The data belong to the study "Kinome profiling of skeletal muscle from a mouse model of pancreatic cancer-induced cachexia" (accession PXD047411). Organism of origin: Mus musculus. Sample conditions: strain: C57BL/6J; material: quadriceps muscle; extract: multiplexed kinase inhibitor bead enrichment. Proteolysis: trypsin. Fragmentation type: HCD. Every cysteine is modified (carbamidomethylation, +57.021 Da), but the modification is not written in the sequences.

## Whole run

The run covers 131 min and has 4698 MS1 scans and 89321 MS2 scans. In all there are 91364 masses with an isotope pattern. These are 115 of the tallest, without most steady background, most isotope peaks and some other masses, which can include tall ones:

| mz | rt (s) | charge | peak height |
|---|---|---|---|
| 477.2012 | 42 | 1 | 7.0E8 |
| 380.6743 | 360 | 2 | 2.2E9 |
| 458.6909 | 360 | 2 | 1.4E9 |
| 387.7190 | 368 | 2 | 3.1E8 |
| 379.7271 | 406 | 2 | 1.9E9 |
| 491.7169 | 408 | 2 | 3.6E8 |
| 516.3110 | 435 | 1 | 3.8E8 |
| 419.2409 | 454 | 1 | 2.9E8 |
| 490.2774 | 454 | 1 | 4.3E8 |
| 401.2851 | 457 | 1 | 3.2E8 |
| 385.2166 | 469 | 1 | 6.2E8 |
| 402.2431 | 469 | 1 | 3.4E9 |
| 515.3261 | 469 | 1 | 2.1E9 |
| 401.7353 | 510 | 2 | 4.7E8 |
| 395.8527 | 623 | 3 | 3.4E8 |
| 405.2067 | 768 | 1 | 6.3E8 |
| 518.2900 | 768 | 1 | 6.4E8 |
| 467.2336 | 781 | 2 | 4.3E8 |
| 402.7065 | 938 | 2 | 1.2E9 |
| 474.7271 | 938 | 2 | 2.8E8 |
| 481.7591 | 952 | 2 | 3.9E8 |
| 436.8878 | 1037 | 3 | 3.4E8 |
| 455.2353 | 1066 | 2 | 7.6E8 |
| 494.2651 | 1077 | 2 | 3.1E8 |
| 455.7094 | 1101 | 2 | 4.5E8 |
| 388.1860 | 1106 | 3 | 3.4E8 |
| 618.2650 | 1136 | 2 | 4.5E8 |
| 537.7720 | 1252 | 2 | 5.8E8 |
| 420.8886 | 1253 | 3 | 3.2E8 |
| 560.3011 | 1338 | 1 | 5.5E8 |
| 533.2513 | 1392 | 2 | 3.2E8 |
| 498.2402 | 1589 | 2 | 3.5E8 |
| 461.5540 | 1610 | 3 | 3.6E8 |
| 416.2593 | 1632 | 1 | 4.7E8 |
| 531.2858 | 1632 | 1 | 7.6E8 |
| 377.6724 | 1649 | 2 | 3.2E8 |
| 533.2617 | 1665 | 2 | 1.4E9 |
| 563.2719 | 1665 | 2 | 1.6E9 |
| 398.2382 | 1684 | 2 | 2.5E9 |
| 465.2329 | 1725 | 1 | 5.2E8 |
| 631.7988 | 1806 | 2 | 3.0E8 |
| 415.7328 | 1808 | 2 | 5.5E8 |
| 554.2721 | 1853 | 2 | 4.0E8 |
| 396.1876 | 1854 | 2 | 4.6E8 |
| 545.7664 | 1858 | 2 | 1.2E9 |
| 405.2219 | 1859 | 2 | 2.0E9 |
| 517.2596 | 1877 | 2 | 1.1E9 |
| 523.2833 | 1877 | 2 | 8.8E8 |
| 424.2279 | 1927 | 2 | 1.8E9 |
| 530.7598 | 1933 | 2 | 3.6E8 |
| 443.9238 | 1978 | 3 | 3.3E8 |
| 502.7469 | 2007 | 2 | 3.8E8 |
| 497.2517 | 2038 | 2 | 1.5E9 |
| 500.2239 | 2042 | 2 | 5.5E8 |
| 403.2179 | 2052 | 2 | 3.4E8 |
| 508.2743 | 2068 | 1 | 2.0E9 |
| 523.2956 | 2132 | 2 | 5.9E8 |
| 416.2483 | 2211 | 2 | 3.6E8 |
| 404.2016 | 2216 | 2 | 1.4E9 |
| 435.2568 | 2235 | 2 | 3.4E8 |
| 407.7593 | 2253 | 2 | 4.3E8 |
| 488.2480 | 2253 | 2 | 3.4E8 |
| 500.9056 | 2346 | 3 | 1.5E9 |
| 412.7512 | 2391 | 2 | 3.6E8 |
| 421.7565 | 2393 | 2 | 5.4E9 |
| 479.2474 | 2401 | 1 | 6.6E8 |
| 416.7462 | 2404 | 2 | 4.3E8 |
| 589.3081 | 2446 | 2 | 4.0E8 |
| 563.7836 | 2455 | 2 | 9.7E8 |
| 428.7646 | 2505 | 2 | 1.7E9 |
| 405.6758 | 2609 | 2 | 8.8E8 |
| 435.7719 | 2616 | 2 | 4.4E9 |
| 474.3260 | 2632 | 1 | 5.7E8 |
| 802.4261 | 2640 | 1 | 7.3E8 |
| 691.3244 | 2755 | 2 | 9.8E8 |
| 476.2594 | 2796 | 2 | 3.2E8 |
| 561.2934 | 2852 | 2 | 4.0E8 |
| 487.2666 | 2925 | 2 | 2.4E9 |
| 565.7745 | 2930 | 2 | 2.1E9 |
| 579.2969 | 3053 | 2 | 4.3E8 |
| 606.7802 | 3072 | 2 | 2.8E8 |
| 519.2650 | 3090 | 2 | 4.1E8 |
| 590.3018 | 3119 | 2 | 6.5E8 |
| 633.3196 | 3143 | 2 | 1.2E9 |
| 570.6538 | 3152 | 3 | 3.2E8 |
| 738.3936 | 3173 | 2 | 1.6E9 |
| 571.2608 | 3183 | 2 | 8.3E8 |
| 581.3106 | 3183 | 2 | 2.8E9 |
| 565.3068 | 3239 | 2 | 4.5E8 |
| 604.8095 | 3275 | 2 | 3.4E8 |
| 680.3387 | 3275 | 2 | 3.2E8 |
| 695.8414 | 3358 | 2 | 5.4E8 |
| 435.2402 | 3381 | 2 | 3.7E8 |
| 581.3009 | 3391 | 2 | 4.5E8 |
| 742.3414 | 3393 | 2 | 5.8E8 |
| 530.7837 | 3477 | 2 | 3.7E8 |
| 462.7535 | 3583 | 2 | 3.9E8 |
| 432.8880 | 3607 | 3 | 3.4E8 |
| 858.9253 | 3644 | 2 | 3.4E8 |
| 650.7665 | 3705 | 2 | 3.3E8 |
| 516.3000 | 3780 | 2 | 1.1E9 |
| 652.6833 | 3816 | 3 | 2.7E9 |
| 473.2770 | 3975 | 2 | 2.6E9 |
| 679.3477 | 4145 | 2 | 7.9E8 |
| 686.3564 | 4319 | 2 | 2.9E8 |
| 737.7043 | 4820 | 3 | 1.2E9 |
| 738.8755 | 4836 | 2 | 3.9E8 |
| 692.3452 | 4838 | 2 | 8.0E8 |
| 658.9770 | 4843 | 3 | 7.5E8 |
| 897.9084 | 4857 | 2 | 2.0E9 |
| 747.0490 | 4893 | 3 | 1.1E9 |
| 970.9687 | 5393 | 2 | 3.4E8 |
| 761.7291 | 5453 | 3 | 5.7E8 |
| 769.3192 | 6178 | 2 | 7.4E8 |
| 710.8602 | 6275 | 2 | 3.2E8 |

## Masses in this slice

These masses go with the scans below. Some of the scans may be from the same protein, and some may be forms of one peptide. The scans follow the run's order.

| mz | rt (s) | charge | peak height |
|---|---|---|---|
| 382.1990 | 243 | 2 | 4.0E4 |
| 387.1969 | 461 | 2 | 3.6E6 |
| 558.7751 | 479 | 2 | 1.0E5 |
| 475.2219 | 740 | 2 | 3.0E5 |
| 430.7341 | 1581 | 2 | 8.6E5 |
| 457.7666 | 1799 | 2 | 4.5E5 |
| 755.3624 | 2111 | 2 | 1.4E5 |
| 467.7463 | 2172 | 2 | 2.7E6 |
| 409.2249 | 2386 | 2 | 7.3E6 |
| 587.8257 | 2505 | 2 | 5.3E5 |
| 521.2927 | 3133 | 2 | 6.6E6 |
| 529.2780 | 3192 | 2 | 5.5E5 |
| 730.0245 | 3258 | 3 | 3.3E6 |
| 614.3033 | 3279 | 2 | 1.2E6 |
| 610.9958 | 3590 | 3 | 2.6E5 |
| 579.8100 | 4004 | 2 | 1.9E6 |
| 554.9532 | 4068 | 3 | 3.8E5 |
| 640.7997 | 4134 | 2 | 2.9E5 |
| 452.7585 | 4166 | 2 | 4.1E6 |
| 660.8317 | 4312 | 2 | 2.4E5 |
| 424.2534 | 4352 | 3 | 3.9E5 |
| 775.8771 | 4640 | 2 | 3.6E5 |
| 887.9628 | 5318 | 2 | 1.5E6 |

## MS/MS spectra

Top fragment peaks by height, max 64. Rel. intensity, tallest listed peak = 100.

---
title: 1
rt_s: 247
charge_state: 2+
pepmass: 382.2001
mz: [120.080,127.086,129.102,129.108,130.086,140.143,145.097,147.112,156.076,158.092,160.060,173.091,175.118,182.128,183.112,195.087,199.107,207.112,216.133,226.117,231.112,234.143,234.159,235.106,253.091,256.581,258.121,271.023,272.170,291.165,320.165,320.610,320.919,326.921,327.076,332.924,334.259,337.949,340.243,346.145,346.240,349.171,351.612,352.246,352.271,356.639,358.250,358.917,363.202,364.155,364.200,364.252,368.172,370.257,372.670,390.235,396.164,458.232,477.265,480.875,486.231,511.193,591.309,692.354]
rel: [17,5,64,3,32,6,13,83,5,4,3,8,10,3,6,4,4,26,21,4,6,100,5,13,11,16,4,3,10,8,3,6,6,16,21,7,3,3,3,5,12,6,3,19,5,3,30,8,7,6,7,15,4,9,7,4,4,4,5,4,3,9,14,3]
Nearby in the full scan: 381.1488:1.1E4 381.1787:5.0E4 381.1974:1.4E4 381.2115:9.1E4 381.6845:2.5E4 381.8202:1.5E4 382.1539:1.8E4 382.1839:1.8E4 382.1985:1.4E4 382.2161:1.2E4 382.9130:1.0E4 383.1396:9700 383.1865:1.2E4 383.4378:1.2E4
Ranking:
* ATNSVGSK (confidence 99%)
Assignments: 147.112 (y1+); 234.143 (y2+); 291.165 (y3+); 390.235 (y4+); 477.265 (y5+); 591.309 (y6+); 692.354 (y7+); 173.091 (b2+); 129.102 (y1-H2O+); 130.086 (y1-NH3+); 216.133 (y2-H2O+); 145.097 (a2+)

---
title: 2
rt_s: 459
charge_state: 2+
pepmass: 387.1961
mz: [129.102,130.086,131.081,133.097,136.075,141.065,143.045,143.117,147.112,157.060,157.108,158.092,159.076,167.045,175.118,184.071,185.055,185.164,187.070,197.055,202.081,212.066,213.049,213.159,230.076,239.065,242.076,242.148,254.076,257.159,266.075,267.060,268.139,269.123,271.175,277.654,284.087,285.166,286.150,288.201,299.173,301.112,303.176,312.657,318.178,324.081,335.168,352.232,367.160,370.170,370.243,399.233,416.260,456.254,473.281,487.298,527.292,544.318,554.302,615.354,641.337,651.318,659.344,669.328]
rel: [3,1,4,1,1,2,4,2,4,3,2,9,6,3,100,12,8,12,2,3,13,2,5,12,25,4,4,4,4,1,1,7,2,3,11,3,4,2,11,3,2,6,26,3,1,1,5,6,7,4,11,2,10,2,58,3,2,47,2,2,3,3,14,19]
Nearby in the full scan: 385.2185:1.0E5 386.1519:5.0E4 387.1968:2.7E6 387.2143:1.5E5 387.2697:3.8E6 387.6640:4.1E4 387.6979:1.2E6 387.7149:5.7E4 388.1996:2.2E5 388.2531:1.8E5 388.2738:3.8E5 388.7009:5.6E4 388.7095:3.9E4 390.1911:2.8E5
Ranking:
* NDAGIQR (confidence 99%)
Assignments: 175.118 (y1+); 303.176 (y2+); 416.260 (y3+); 473.281 (y4+); 544.318 (y5+); 659.344 (y6+); 230.076 (b2+); 301.112 (b3+); 157.108 (y1-H2O+); 158.092 (y1-NH3+); 285.166 (y2-H2O+); 286.150 (y2-NH3+); 399.233 (y3-NH3+); 456.254 (y4-NH3+); 527.292 (y5-NH3+); 641.337 (y6-H2O+); 212.066 (b2-H2O+); 213.049 (b2-NH3+); 284.087 (b3-NH3+); 202.081 (a2+); 159.076 (int DA-CO); 187.070 (int DA); 242.148 (int IQ)

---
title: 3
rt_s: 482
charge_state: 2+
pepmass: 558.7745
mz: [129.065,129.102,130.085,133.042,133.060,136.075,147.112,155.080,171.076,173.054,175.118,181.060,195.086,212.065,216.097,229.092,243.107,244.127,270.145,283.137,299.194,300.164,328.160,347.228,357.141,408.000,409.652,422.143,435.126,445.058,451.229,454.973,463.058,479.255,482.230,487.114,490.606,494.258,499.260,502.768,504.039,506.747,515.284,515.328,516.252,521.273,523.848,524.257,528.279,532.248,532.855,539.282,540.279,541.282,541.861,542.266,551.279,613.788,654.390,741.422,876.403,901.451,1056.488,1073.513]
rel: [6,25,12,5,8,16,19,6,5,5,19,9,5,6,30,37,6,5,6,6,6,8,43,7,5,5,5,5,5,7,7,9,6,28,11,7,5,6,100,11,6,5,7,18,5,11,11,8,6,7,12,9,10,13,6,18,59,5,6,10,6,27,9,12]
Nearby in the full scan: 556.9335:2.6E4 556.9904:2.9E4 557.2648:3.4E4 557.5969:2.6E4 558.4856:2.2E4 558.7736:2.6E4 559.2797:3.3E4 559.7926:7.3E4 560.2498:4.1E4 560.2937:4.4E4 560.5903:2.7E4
Ranking:
* SQCSGHLTVK (confidence 99%)
Assignments: 147.112 (y1+); 347.228 (y3+); 654.390 (y6+); 741.422 (y7+); 901.451 (y8+); 451.229 (y8++); 216.097 (b2+); 129.102 (y1-H2O+); 130.085 (y1-NH3+); 506.747 (y9-NH3++); 133.042 (imm. C(cam))

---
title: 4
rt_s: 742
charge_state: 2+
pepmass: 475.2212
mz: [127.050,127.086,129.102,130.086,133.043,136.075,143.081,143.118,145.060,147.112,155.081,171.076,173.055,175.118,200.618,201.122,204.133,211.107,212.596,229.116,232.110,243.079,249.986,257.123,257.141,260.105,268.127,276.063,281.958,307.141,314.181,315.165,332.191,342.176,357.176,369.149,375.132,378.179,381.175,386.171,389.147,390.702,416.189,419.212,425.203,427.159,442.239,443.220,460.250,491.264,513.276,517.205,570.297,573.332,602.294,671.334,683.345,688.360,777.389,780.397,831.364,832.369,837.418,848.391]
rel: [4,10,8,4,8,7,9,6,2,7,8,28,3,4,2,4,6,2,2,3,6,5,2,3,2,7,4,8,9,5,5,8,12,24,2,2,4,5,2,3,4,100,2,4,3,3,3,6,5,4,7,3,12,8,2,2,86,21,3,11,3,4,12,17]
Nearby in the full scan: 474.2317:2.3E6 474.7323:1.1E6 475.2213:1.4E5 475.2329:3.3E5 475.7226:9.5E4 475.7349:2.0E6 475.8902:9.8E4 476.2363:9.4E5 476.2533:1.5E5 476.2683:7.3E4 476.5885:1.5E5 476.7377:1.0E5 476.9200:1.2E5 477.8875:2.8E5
Ranking:
* GDGTQLACK (confidence 90%)
Assignments: 147.112 (y1+); 307.141 (y2+); 378.179 (y3+); 491.264 (y4+); 777.389 (y7+); 173.055 (b2+); 129.102 (y1-H2O+); 130.086 (y1-NH3+); 602.294 (y5-NH3+); 145.060 (a2+); 133.043 (imm. C(cam))

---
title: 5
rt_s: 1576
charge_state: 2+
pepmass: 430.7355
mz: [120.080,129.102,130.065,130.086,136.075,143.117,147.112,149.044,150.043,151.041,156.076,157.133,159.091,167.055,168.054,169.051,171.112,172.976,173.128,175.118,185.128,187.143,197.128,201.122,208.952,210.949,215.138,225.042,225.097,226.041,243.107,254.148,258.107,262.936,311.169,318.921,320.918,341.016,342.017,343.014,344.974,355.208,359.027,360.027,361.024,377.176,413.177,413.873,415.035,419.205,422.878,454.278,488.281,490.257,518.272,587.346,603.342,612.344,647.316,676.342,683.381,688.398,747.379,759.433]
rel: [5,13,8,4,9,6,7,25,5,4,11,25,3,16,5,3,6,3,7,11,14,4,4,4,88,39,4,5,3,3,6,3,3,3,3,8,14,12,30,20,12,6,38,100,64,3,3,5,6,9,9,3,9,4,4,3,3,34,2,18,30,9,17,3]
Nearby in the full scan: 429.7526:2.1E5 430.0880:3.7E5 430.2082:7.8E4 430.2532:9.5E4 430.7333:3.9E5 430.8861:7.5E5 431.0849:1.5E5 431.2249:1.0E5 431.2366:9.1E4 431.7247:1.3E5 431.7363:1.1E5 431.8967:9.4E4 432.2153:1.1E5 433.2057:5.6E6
Ranking:
* IAGSLPM[Oxidation]R (confidence 90%)
Assignments: 175.118 (y1+); 419.205 (y3+); 676.342 (y6+); 747.379 (y7+); 185.128 (b2+); 355.208 (y3-CH4SO+); 612.344 (y6-CH4SO+); 683.381 (y7-CH4SO+); 311.169 (b4-H2O+); 157.133 (a2+)
Another precursor seems to contribute: AGEILSDR, 2+, precursor 430.73. Ions: 258.107 (b3+); 377.176 (y3+); 490.257 (y4+); 603.342 (y5+)

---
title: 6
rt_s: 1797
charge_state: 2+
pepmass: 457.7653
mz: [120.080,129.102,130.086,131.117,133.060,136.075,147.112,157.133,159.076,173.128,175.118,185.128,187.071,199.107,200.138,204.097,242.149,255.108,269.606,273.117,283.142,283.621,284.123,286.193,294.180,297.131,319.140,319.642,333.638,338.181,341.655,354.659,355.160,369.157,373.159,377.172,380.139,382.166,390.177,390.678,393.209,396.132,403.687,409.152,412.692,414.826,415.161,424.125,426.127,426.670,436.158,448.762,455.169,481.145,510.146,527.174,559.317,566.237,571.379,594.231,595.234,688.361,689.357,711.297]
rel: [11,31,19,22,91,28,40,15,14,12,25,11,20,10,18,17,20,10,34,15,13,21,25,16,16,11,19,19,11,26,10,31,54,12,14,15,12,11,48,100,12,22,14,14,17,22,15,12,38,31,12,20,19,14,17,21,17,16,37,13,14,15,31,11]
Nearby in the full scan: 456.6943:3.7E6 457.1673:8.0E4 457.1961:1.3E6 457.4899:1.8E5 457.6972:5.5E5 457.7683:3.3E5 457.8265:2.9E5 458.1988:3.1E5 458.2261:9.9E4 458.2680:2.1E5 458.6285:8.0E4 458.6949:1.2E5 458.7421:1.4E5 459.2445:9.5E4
Ranking:
* QGSAPLTIK (confidence 35%)
Assignments: 147.112 (y1+); 571.379 (y5+); 286.193 (y5++); 273.117 (b3+); 129.102 (y1-H2O+); 130.086 (y1-NH3+); 255.108 (b3-H2O+); 448.762 (precursor-H2O++)

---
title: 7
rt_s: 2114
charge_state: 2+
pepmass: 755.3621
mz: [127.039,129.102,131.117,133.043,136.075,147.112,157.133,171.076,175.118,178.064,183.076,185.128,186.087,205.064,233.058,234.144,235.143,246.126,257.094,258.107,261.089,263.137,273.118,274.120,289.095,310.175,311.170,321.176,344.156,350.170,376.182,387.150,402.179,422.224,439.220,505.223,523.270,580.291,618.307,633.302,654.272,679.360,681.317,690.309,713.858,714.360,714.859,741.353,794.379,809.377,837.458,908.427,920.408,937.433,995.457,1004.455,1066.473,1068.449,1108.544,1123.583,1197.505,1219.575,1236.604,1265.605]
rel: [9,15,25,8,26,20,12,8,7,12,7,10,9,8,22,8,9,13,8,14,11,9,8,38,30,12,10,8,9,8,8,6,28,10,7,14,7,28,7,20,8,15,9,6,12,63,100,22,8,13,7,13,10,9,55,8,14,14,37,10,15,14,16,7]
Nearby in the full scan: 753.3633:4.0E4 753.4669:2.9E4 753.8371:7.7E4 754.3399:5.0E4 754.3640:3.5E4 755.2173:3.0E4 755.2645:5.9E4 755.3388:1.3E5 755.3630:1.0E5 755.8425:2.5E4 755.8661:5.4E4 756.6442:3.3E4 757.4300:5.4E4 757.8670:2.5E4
Ranking:
* ICQLSNDVGTTSSK (confidence 99%)
Assignments: 147.112 (y1+); 234.144 (y2+); 321.176 (y3+); 422.224 (y4+); 523.270 (y5+); 580.291 (y6+); 679.360 (y7+); 794.379 (y8+); 908.427 (y9+); 995.457 (y10+); 1108.544 (y11+); 1236.604 (y12+); 274.120 (b2+); 402.179 (b3+); 129.102 (y1-H2O+); 1219.575 (y12-NH3+); 690.309 (y13-NH3++); 246.126 (a2+); 133.043 (imm. C(cam))

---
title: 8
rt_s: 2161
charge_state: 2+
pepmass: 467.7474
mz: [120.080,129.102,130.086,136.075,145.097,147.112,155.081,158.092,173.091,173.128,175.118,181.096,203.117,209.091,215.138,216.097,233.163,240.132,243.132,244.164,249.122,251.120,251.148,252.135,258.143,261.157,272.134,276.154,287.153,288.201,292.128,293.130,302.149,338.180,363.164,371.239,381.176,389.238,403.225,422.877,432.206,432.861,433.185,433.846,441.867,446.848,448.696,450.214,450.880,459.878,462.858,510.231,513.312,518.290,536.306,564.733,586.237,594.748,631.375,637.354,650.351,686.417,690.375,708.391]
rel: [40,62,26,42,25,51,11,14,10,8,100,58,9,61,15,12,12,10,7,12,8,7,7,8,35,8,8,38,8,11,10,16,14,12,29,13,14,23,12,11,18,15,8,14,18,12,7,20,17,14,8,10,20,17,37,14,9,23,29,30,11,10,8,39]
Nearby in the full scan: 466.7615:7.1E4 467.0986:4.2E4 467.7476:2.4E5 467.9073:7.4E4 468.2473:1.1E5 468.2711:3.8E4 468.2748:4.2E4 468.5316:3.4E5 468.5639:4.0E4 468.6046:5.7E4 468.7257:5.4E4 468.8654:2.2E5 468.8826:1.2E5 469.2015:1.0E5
Ranking:
* EPATFIEK (confidence 99%)
Assignments: 147.112 (y1+); 276.154 (y2+); 389.238 (y3+); 536.306 (y4+); 637.354 (y5+); 708.391 (y6+); 403.225 (y7++); 129.102 (y1-H2O+); 130.086 (y1-NH3+); 258.143 (y2-H2O+); 518.290 (y4-H2O+); 690.375 (y6-H2O+); 209.091 (b2-H2O+); 381.176 (b4-H2O+); 120.080 (imm. F)

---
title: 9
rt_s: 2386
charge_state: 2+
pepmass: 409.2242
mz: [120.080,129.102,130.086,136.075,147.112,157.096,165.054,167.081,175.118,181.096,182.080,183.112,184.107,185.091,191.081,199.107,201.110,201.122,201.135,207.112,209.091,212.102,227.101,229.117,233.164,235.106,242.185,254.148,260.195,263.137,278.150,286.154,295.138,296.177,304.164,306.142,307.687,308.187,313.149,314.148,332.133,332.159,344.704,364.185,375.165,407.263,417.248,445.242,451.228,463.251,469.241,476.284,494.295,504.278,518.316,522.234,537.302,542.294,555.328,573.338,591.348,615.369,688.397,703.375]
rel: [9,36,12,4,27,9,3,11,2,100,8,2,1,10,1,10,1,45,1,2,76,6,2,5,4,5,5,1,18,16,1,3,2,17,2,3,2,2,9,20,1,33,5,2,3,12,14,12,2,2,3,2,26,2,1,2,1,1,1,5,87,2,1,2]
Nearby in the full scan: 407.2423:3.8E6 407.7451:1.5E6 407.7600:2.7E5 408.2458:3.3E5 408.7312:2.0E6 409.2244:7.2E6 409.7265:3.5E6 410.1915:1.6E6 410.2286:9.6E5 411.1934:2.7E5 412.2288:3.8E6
Ranking:
* EPPSFIK (confidence 99%)
Assignments: 147.112 (y1+); 260.195 (y2+); 407.263 (y3+); 494.295 (y4+); 591.348 (y5+); 296.177 (y5++); 688.397 (y6+); 344.704 (y6++); 227.101 (b2+); 129.102 (y1-H2O+); 130.086 (y1-NH3+); 242.185 (y2-H2O+); 476.284 (y4-H2O+); 573.338 (y5-H2O+); 209.091 (b2-H2O+); 306.142 (b3-H2O+); 199.107 (a2+); 157.096 (int PS-CO); 167.081 (int PS-H2O); 185.091 (int PS); 207.112 (int SF-CO); 235.106 (int SF); 314.148 (int PSF-H2O); 332.159 (int PSF); 445.242 (int PSFI); 542.294 (int PPSFI); 120.080 (imm. F)

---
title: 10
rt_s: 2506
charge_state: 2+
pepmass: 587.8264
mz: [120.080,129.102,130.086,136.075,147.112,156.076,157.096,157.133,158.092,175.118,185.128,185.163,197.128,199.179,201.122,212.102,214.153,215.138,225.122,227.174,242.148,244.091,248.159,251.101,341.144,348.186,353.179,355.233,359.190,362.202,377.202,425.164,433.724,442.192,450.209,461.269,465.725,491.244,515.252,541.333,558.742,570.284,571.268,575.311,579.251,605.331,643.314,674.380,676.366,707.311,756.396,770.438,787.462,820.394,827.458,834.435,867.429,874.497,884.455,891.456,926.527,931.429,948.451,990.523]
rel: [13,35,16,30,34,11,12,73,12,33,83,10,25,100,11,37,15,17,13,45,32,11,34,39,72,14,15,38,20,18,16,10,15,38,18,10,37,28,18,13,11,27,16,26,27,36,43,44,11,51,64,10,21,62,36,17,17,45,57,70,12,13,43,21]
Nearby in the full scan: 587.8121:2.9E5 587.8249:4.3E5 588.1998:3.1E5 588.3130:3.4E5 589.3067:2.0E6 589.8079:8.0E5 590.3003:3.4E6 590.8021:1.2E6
Ranking:
* ALVGGTAPM[Oxidation]TIK (confidence 99%)
Assignments: 147.112 (y1+); 605.331 (y5+); 676.366 (y6+); 834.435 (y8+); 891.456 (y9+); 990.523 (y10+); 185.128 (b2+); 129.102 (y1-H2O+); 130.086 (y1-NH3+); 541.333 (y5-CH4SO+); 770.438 (y8-CH4SO+); 827.458 (y9-CH4SO+); 926.527 (y10-CH4SO+); 157.133 (a2+)
Another precursor seems to contribute: LLQLQEQM[Oxidation]R, 2+, precursor 587.81. Ions: 175.118 (y1+); 227.174 (b2+); 355.233 (b3+); 450.209 (y3+); 579.251 (y4+); 707.311 (y5+); 820.394 (y6+); 948.451 (y7+)

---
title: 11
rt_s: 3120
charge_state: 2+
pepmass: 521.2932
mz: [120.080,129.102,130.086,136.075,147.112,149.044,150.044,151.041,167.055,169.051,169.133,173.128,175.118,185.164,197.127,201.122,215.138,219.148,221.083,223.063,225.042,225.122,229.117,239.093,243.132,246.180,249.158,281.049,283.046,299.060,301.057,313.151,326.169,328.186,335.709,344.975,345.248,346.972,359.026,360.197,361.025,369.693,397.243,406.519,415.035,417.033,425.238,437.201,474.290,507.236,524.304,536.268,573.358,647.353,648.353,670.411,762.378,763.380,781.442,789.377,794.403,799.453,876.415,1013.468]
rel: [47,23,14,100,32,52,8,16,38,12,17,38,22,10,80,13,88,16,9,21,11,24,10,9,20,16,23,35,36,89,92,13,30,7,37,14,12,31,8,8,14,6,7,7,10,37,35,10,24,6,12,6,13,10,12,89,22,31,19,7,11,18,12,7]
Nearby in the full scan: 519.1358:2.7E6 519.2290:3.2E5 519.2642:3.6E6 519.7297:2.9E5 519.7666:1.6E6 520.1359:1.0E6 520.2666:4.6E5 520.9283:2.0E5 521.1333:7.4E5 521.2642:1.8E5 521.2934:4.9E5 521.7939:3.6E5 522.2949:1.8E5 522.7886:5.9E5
Ranking:
* ELEPVEVVK (confidence 99%)
Assignments: 147.112 (y1+); 246.180 (y2+); 345.248 (y3+); 474.290 (y4+); 573.358 (y5+); 670.411 (y6+); 335.709 (y6++); 799.453 (y7+); 243.132 (b2+); 129.102 (y1-H2O+); 130.086 (y1-NH3+); 781.442 (y7-H2O+); 225.122 (b2-H2O+); 215.138 (a2+); 326.169 (int EPV); 328.186 (int VEV); 425.238 (int PVEV); 524.304 (int PVEVV)

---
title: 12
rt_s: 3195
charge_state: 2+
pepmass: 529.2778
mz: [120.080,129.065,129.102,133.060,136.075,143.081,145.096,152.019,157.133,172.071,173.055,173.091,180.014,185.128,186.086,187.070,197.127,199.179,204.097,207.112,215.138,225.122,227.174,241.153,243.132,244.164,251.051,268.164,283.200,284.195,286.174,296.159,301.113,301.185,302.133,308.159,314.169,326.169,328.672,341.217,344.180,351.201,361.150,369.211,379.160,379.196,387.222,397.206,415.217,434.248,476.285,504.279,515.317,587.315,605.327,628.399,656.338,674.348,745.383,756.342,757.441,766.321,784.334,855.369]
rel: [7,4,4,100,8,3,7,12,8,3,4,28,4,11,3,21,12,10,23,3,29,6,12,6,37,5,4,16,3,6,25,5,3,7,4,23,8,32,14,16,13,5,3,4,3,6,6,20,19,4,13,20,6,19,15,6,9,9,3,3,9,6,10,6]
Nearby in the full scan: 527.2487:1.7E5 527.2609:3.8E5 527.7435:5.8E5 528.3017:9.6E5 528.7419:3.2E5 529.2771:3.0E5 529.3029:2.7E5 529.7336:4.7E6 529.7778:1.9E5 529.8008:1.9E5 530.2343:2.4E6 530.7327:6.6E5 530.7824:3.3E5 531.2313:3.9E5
Ranking:
* DGQELTLGPK (confidence 90%)
Assignments: 244.164 (y2+); 301.185 (y3+); 515.317 (y5+); 628.399 (y6+); 757.441 (y7+); 173.055 (b2+); 301.113 (b3+); 129.102 (y1-H2O+); 434.248 (y8-H2O++)

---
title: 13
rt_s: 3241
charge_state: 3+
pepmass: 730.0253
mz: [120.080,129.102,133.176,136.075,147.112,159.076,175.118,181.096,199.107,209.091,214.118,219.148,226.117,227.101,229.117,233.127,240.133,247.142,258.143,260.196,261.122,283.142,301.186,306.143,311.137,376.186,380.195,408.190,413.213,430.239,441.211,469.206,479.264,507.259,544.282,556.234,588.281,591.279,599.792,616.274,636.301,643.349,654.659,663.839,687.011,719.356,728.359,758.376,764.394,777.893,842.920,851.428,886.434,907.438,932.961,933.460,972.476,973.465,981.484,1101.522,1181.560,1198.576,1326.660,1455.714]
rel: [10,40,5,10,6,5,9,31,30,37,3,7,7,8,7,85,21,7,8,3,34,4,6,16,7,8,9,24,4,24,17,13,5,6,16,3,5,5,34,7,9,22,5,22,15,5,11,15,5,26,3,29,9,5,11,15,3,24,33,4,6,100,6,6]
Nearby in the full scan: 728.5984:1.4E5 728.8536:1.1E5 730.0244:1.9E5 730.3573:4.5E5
Ranking:
* EPPYFVEKPQSQDVNPGTR (confidence 99%)
Assignments: 175.118 (y1+); 430.239 (y4+); 544.282 (y5+); 643.349 (y6+); 758.376 (y7+); 886.434 (y8+); 973.465 (y9+); 1101.522 (y10+); 1198.576 (y11+); 599.792 (y11++); 1326.660 (y12+); 663.839 (y12++); 1455.714 (y13+); 728.359 (y13++); 777.893 (y14++); 851.428 (y15++); 932.961 (y16++); 981.484 (y17++); 654.659 (y17+++); 687.011 (y18+++); 227.101 (b2+); 413.213 (y4-NH3+); 1181.560 (y11-NH3+); 591.279 (y11-NH3++); 719.356 (y13-H2O++); 842.920 (y15-NH3++); 209.091 (b2-H2O+); 306.143 (b3-H2O+); 469.206 (b4-H2O+); 616.274 (b5-H2O+); 972.476 (b8-H2O+); 199.107 (a2+); 159.076 (int GT); 214.118 (int VN); 219.148 (int FV-CO); 226.117 (int PQ); 229.117 (int VE); 233.127 (int PY-CO); 240.133 (int EK-H2O); 247.142 (int FV); 258.143 (int EK); 261.122 (int PY); 283.142 (int YF-CO); 311.137 (int YF); 376.186 (int FVE); 408.190 (int PYF); 507.259 (int PYFV); 556.234 (int PQSQD); 636.301 (int PYFVE); 764.394 (int PYFVEK); 120.080 (imm. F); 136.075 (imm. Y); 933.460 (y16++ 13C)

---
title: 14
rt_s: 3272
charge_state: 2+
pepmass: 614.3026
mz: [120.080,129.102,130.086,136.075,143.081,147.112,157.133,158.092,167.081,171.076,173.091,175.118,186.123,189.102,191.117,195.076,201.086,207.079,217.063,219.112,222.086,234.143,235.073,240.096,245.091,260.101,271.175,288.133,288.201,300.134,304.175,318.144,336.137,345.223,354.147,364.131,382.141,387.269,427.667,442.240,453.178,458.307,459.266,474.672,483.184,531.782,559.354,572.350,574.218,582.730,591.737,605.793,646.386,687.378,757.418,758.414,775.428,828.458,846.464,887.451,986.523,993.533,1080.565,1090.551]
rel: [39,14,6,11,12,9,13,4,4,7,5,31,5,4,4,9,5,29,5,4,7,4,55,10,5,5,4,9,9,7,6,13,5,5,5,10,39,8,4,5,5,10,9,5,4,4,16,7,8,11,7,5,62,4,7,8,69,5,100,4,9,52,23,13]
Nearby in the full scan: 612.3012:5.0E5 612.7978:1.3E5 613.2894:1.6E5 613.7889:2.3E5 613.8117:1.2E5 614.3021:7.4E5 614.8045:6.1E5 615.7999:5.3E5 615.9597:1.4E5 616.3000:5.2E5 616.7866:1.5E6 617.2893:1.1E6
Ranking:
* M[Oxidation]SFAESTAVLR (confidence 99%)
Assignments: 175.118 (y1+); 288.201 (y2+); 387.269 (y3+); 458.307 (y4+); 559.354 (y5+); 646.386 (y6+); 775.428 (y7+); 846.464 (y8+); 993.533 (y9+); 1080.565 (y10+); 235.073 (b2+); 382.141 (b3+); 453.178 (b4+); 158.092 (y1-NH3+); 271.175 (y2-NH3+); 757.418 (y7-H2O+); 828.458 (y8-H2O+); 531.782 (y10-H2O++); 171.076 (b2-CH4SO+); 217.063 (b2-H2O+); 318.144 (b3-CH4SO+); 364.131 (b3-H2O+); 207.079 (a2+); 354.147 (a3+); 605.793 (precursor-NH3++); 173.091 (int TA); 191.117 (int FA-CO); 201.086 (int AE); 219.112 (int FA); 120.080 (imm. F)

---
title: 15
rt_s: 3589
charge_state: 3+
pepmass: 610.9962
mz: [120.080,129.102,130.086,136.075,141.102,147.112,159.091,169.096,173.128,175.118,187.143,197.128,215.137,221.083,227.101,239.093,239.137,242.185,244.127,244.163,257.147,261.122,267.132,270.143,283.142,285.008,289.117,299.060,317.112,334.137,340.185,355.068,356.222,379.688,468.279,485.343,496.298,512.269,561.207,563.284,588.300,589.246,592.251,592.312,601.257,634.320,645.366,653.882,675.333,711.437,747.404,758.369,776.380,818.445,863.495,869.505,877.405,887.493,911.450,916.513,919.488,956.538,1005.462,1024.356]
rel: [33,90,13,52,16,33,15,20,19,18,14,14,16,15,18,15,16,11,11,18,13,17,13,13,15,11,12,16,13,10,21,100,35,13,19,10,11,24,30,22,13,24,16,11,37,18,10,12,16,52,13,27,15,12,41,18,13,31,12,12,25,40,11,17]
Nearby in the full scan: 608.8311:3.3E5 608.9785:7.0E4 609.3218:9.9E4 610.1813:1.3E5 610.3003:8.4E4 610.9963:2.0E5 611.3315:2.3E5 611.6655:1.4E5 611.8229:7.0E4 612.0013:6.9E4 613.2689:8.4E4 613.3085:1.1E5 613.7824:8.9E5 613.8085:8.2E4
Ranking:
* PATLEYTVSGTPELKPK (confidence 99%)
Assignments: 147.112 (y1+); 244.163 (y2+); 485.343 (y4+); 711.437 (y6+); 356.222 (y6++); 869.505 (y8+); 956.538 (y9+); 169.096 (b2+); 270.143 (b3+); 512.269 (b5+); 675.333 (b6+); 776.380 (b7+); 129.102 (y1-H2O+); 130.086 (y1-NH3+); 758.369 (b7-H2O+); 141.102 (a2+); 244.127 (int VSG); 340.185 (int PEL); 468.279 (int PELK); 136.075 (imm. Y)

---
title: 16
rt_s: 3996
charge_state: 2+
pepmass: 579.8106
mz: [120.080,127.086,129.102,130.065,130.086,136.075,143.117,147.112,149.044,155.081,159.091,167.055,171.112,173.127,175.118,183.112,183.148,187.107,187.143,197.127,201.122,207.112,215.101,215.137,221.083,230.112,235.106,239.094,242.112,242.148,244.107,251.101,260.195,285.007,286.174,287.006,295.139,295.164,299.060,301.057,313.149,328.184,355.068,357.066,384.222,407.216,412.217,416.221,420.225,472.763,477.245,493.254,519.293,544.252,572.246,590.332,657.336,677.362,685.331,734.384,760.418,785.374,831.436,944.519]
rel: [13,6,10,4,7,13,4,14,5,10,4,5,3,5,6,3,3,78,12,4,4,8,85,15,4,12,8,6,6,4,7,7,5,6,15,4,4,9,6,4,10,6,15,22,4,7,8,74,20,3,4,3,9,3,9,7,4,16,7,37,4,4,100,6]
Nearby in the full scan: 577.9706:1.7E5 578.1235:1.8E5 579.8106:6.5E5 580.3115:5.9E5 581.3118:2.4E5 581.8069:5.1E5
Ranking:
* DVLPGSAVCLK (confidence 99%)
Assignments: 147.112 (y1+); 260.195 (y2+); 420.225 (y3+); 519.293 (y4+); 590.332 (y5+); 677.362 (y6+); 734.384 (y7+); 831.436 (y8+); 416.221 (y8++); 944.519 (y9+); 472.763 (y9++); 215.101 (b2+); 328.184 (b3+); 129.102 (y1-H2O+); 130.086 (y1-NH3+); 407.216 (y8-H2O++); 187.107 (a2+); 127.086 (int PG-CO); 143.117 (int AV-CO); 155.081 (int PG); 171.112 (int AV); 242.112 (int PGS); 313.149 (int PGSA); 412.217 (int PGSAV); 572.246 (int PGSAVC)

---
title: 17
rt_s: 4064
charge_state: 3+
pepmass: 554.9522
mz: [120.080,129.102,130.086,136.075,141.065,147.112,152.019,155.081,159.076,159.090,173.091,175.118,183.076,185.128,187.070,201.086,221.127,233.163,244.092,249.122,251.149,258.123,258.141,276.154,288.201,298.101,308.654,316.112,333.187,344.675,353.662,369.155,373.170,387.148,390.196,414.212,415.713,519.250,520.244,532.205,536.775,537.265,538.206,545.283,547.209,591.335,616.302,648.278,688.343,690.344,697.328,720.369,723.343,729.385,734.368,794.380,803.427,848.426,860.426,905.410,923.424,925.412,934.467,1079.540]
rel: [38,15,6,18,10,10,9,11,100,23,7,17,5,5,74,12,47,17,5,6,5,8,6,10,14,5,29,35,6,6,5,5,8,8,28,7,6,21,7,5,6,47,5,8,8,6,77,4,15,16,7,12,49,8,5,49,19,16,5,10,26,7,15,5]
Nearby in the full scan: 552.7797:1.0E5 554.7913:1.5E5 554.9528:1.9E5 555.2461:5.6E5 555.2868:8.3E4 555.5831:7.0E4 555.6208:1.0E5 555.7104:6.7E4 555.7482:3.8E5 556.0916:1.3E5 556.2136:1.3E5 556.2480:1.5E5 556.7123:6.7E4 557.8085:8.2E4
Ranking:
* KVDPSYLMLPGESAR (confidence 99%)
Assignments: 175.118 (y1+); 333.187 (y3+); 519.250 (y5+); 616.302 (y6+); 308.654 (y6++); 729.385 (y7+); 860.426 (y8+); 690.344 (b6+); 803.427 (b7+); 934.467 (b8+); 136.075 (imm. Y)

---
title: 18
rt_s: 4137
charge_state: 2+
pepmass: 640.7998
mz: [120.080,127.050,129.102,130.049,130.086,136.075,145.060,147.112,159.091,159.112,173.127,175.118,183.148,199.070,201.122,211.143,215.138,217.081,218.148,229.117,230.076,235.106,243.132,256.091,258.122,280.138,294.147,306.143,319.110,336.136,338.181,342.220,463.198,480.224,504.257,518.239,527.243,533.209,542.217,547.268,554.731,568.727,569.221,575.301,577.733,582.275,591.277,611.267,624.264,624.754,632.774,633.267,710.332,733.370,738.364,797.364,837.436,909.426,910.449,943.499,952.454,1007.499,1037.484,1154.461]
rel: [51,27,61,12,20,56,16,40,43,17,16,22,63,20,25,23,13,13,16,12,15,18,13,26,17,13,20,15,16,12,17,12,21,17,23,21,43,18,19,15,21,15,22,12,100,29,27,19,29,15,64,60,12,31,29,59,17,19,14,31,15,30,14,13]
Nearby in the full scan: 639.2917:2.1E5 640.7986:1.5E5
Ranking:
* GSEPISVMWM[Oxidation]K (confidence 99%)
Assignments: 147.112 (y1+); 294.147 (y2+); 480.224 (y3+); 611.267 (y4+); 710.332 (y5+); 797.364 (y6+); 910.449 (y7+); 1007.499 (y8+); 504.257 (y8++); 145.060 (b2+); 129.102 (y1-H2O+); 130.086 (y1-NH3+); 463.198 (y3-NH3+); 547.268 (y4-CH4SO+); 733.370 (y6-CH4SO+); 943.499 (y8-CH4SO+); 127.050 (b2-H2O+); 256.091 (b3-H2O+); 159.091 (imm. W)

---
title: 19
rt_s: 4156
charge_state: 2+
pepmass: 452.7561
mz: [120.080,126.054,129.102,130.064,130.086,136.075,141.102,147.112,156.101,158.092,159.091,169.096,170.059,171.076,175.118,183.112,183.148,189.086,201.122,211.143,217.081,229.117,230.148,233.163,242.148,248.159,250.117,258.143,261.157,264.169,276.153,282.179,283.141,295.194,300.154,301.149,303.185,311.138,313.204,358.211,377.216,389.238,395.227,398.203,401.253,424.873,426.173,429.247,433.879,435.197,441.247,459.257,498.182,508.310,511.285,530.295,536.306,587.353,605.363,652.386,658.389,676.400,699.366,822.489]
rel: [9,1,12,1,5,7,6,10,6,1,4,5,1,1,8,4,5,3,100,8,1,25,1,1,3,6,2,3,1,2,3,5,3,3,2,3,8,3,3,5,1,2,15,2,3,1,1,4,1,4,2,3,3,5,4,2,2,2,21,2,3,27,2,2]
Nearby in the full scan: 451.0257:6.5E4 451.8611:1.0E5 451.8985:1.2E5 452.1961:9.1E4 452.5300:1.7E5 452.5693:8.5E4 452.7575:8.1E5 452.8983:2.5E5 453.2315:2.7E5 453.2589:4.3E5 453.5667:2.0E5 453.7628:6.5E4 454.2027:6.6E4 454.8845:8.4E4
Ranking:
* DIAPLFTK (confidence 99%)
Assignments: 147.112 (y1+); 248.159 (y2+); 395.227 (y3+); 508.310 (y4+); 605.363 (y5+); 303.185 (y5++); 676.400 (y6+); 229.117 (b2+); 300.154 (b3+); 129.102 (y1-H2O+); 130.086 (y1-NH3+); 230.148 (y2-H2O+); 377.216 (y3-H2O+); 587.353 (y5-H2O+); 658.389 (y6-H2O+); 201.122 (a2+); 141.102 (int AP-CO); 169.096 (int AP); 183.148 (int PL-CO); 211.143 (int PL); 233.163 (int LF-CO); 261.157 (int LF); 282.179 (int IAP); 358.211 (int PLF); 429.247 (int APLF); 459.257 (int PLFT); 120.080 (imm. F)

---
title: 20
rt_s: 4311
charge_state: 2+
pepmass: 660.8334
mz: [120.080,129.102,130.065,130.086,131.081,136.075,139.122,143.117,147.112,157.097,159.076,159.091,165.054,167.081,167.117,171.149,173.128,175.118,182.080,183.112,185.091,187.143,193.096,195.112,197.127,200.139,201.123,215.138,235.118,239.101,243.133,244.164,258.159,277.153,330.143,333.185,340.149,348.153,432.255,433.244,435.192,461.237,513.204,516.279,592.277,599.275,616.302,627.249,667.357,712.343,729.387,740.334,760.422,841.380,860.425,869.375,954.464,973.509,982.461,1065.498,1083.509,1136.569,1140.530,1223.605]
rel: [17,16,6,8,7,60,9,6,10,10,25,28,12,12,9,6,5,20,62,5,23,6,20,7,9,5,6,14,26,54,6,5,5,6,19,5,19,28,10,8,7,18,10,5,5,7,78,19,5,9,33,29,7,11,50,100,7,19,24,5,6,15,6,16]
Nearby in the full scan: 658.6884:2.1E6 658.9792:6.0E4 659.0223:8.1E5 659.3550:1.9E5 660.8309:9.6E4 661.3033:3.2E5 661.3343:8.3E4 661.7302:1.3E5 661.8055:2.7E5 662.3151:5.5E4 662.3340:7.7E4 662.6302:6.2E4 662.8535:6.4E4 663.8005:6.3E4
Against scan 17, this peptide measures about 342.18 Da lighter. Shared peaks include that scan's y1+, y3+, y6+, y7+ and y8+. Moved by the same mass: scan 17's b6+ to 348.153 (b3+ here), b7+ to 461.237 (b4+ here), b8+ to 592.277 (b5+ here).
Ranking:
* PSYLMLPGESAR (confidence 99%)
Assignments: 175.118 (y1+); 333.185 (y3+); 616.302 (y6+); 729.387 (y7+); 860.425 (y8+); 973.509 (y9+); 1136.569 (y10+); 1223.605 (y11+); 185.091 (b2+); 348.153 (b3+); 461.237 (b4+); 592.277 (b5+); 599.275 (y6-NH3+); 167.081 (b2-H2O+); 330.143 (b3-H2O+); 157.097 (a2+); 433.244 (a4+); 136.075 (imm. Y)

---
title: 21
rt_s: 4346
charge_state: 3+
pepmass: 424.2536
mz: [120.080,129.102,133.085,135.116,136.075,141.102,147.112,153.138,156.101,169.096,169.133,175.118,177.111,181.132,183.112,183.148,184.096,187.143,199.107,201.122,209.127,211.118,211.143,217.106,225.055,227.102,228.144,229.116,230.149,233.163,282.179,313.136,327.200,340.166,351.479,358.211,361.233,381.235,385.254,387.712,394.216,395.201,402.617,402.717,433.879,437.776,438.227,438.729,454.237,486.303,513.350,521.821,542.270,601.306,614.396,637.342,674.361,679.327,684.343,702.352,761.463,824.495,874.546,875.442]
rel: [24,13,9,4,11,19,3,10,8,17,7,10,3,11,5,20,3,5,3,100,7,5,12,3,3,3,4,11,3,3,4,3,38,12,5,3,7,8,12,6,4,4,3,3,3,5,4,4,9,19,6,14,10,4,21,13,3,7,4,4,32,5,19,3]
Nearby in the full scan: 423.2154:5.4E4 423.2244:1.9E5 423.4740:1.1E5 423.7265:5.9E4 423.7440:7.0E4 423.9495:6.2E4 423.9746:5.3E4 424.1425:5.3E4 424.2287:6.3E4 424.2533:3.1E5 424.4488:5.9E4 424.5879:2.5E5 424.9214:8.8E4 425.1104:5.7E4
Relative to scan 19, this peptide measures about 366.24 Da heavier. Shared peaks include scan 19's b2+. Shifted by that mass, divided by the ion's charge: that scan's y1+ to 513.350 (y4+ here), y2+ to 614.396 (y5+ here), y3+ to 761.463 (y6+ here), y4+ to 874.546 (y7+ here), y5++ to 486.303 (y8++ here).
Ranking:
* DIAPLFTKPLR (confidence 99%)
Assignments: 175.118 (y1+); 385.254 (y3+); 513.350 (y4+); 614.396 (y5+); 761.463 (y6+); 381.235 (y6++); 874.546 (y7+); 437.776 (y7++); 486.303 (y8++); 521.821 (y9++); 229.116 (b2+); 201.122 (a2+); 141.102 (int AP-CO); 169.096 (int AP); 183.148 (int PL-CO); 211.143 (int PL); 230.149 (int TK); 282.179 (int IAP); 327.200 (int TKP); 358.211 (int PLF); 120.080 (imm. F)
Another precursor seems to contribute: ARPEFTLPVHFYGR, 4+, precursor 423.22. Ions: 228.144 (b2+); 395.201 (y3+); 454.237 (b4+); 542.270 (y4+); 601.306 (b5+); 679.327 (y5+); 702.352 (b6+)

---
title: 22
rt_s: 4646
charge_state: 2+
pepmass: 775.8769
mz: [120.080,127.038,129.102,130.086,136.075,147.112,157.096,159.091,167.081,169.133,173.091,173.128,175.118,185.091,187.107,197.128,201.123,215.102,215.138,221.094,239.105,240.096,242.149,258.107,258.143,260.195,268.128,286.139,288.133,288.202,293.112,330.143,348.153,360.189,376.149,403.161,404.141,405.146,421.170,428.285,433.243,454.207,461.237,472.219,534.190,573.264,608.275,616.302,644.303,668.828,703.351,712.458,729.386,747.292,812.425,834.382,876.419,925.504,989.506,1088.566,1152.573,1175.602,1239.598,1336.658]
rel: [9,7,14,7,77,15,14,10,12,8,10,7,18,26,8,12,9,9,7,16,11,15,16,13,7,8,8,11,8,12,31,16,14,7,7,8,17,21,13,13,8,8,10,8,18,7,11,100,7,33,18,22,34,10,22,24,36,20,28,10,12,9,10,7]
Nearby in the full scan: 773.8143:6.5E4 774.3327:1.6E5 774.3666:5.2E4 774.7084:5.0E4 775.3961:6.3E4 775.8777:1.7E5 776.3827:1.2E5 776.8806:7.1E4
Compared with scan 17, the neutral mass is about 112.10 Da lighter. The peaks in common include scan 17's y1+, y6+ and y7+.
Ranking:
* VDPSYLM[Oxidation]LPGESAR (confidence 99%)
Assignments: 175.118 (y1+); 616.302 (y6+); 729.386 (y7+); 876.419 (y8+); 989.506 (y9+); 1152.573 (y10+); 1239.598 (y11+); 1336.658 (y12+); 668.828 (y12++); 215.102 (b2+); 812.425 (y8-CH4SO+); 925.504 (y9-CH4SO+); 1088.566 (y10-CH4SO+); 1175.602 (y11-CH4SO+); 187.107 (a2+); 330.143 (int PSY-H2O); 348.153 (int PSY); 461.237 (int PSYL); 608.275 (int PSYLM[Oxidation]); 136.075 (imm. Y)

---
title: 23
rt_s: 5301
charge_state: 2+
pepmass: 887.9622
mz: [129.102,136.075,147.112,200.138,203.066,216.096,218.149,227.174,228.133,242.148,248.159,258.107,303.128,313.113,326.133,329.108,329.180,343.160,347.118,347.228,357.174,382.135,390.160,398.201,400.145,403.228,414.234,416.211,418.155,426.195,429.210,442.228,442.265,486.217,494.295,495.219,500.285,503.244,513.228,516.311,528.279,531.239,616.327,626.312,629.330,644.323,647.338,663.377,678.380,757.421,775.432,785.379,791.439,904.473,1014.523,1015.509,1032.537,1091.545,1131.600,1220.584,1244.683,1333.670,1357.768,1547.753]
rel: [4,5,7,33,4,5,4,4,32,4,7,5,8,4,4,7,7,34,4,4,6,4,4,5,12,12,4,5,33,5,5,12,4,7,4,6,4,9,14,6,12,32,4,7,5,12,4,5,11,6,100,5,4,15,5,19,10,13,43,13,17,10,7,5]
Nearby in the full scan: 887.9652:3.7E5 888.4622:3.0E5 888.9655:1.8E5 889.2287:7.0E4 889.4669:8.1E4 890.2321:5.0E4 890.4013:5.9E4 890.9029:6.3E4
Ranking:
* DSSGALIVQEPPSFVTK (confidence 99%)
Assignments: 147.112 (y1+); 248.159 (y2+); 347.228 (y3+); 494.295 (y4+); 678.380 (y6+); 775.432 (y7+); 904.473 (y8+); 1032.537 (y9+); 1131.600 (y10+); 1244.683 (y11+); 1357.768 (y12+); 203.066 (b2+); 347.118 (b4+); 418.155 (b5+); 531.239 (b6+); 644.323 (b7+); 129.102 (y1-H2O+); 757.421 (y7-H2O+); 1014.523 (y9-H2O+); 1015.509 (y9-NH3+); 329.108 (b4-H2O+); 400.145 (b5-H2O+); 513.228 (b6-H2O+); 626.312 (b7-H2O+); 390.160 (a5+); 503.244 (a6+); 616.327 (a7+); 200.138 (int VQ-CO); 216.096 (int SGA); 227.174 (int LI); 228.133 (int VQ); 242.148 (int GAL); 258.107 (int QE); 303.128 (int SSGA); 329.180 (int SGAL); 357.174 (int VQE); 429.210 (int PPSF); 528.279 (int PPSFV); 629.330 (int PPSFVT)

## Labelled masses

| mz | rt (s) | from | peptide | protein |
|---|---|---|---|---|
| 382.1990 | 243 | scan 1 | ATNSVGSK | Ttn |
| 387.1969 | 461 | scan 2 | NDAGIQR | Ttn |
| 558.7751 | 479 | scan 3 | SQCSGHLTVK | Ttn |
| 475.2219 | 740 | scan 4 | GDGTQLACK | Ttn |
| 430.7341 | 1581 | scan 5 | IAGSLPM[Oxidation]R | Ttn |
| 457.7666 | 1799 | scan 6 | QGSAPLTIK (only a guess) | Ttn, if the peptide is right |
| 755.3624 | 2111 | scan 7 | ICQLSNDVGTTSSK | Ttn |
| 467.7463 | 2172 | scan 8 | EPATFIEK | Ttn |
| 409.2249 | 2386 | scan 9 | EPPSFIK | Ttn |
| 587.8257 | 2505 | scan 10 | ALVGGTAPM[Oxidation]TIK | Ttn |
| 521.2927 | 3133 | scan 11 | ELEPVEVVK | Ttn |
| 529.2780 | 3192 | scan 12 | DGQELTLGPK | Ttn |
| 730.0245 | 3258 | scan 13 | EPPYFVEKPQSQDVNPGTR | Ttn |
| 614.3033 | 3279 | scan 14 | M[Oxidation]SFAESTAVLR | Ttn |
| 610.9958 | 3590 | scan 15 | PATLEYTVSGTPELKPK | Ttn |
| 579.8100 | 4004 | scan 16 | DVLPGSAVCLK | Ttn |
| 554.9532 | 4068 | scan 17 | KVDPSYLMLPGESAR | Ttn |
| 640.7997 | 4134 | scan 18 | GSEPISVMWM[Oxidation]K | Ttn |
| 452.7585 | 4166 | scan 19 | DIAPLFTK | Ttn |
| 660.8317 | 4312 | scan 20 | PSYLMLPGESAR | Ttn |
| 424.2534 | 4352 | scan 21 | DIAPLFTKPLR | Ttn |
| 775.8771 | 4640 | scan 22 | VDPSYLM[Oxidation]LPGESAR | Ttn |
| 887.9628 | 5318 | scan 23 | DSSGALIVQEPPSFVTK | Ttn |

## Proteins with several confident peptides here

- Scans 1, 2, 3, 4, 5, 7, 8, 9, 10, 11, 12, 13, 14, 15, 16, 17, 18, 19, 20, 21, 22 and 23: 22 peptides of Titin (Ttn, A2ASS6). These scans cover residues 4630-4644, 4717-4723, 4837-4847, 4921-4937, 4998-5008, 5024-5031, 5075-5099, 5104-5114, 5185-5192, 5202-5210, 5236-5246, 5450-5456, 5503-5512, 5644-5672, 5677-5688, 5727-5740 and 5848-5856 of its 35213 residues. Scan 6 may belong here too.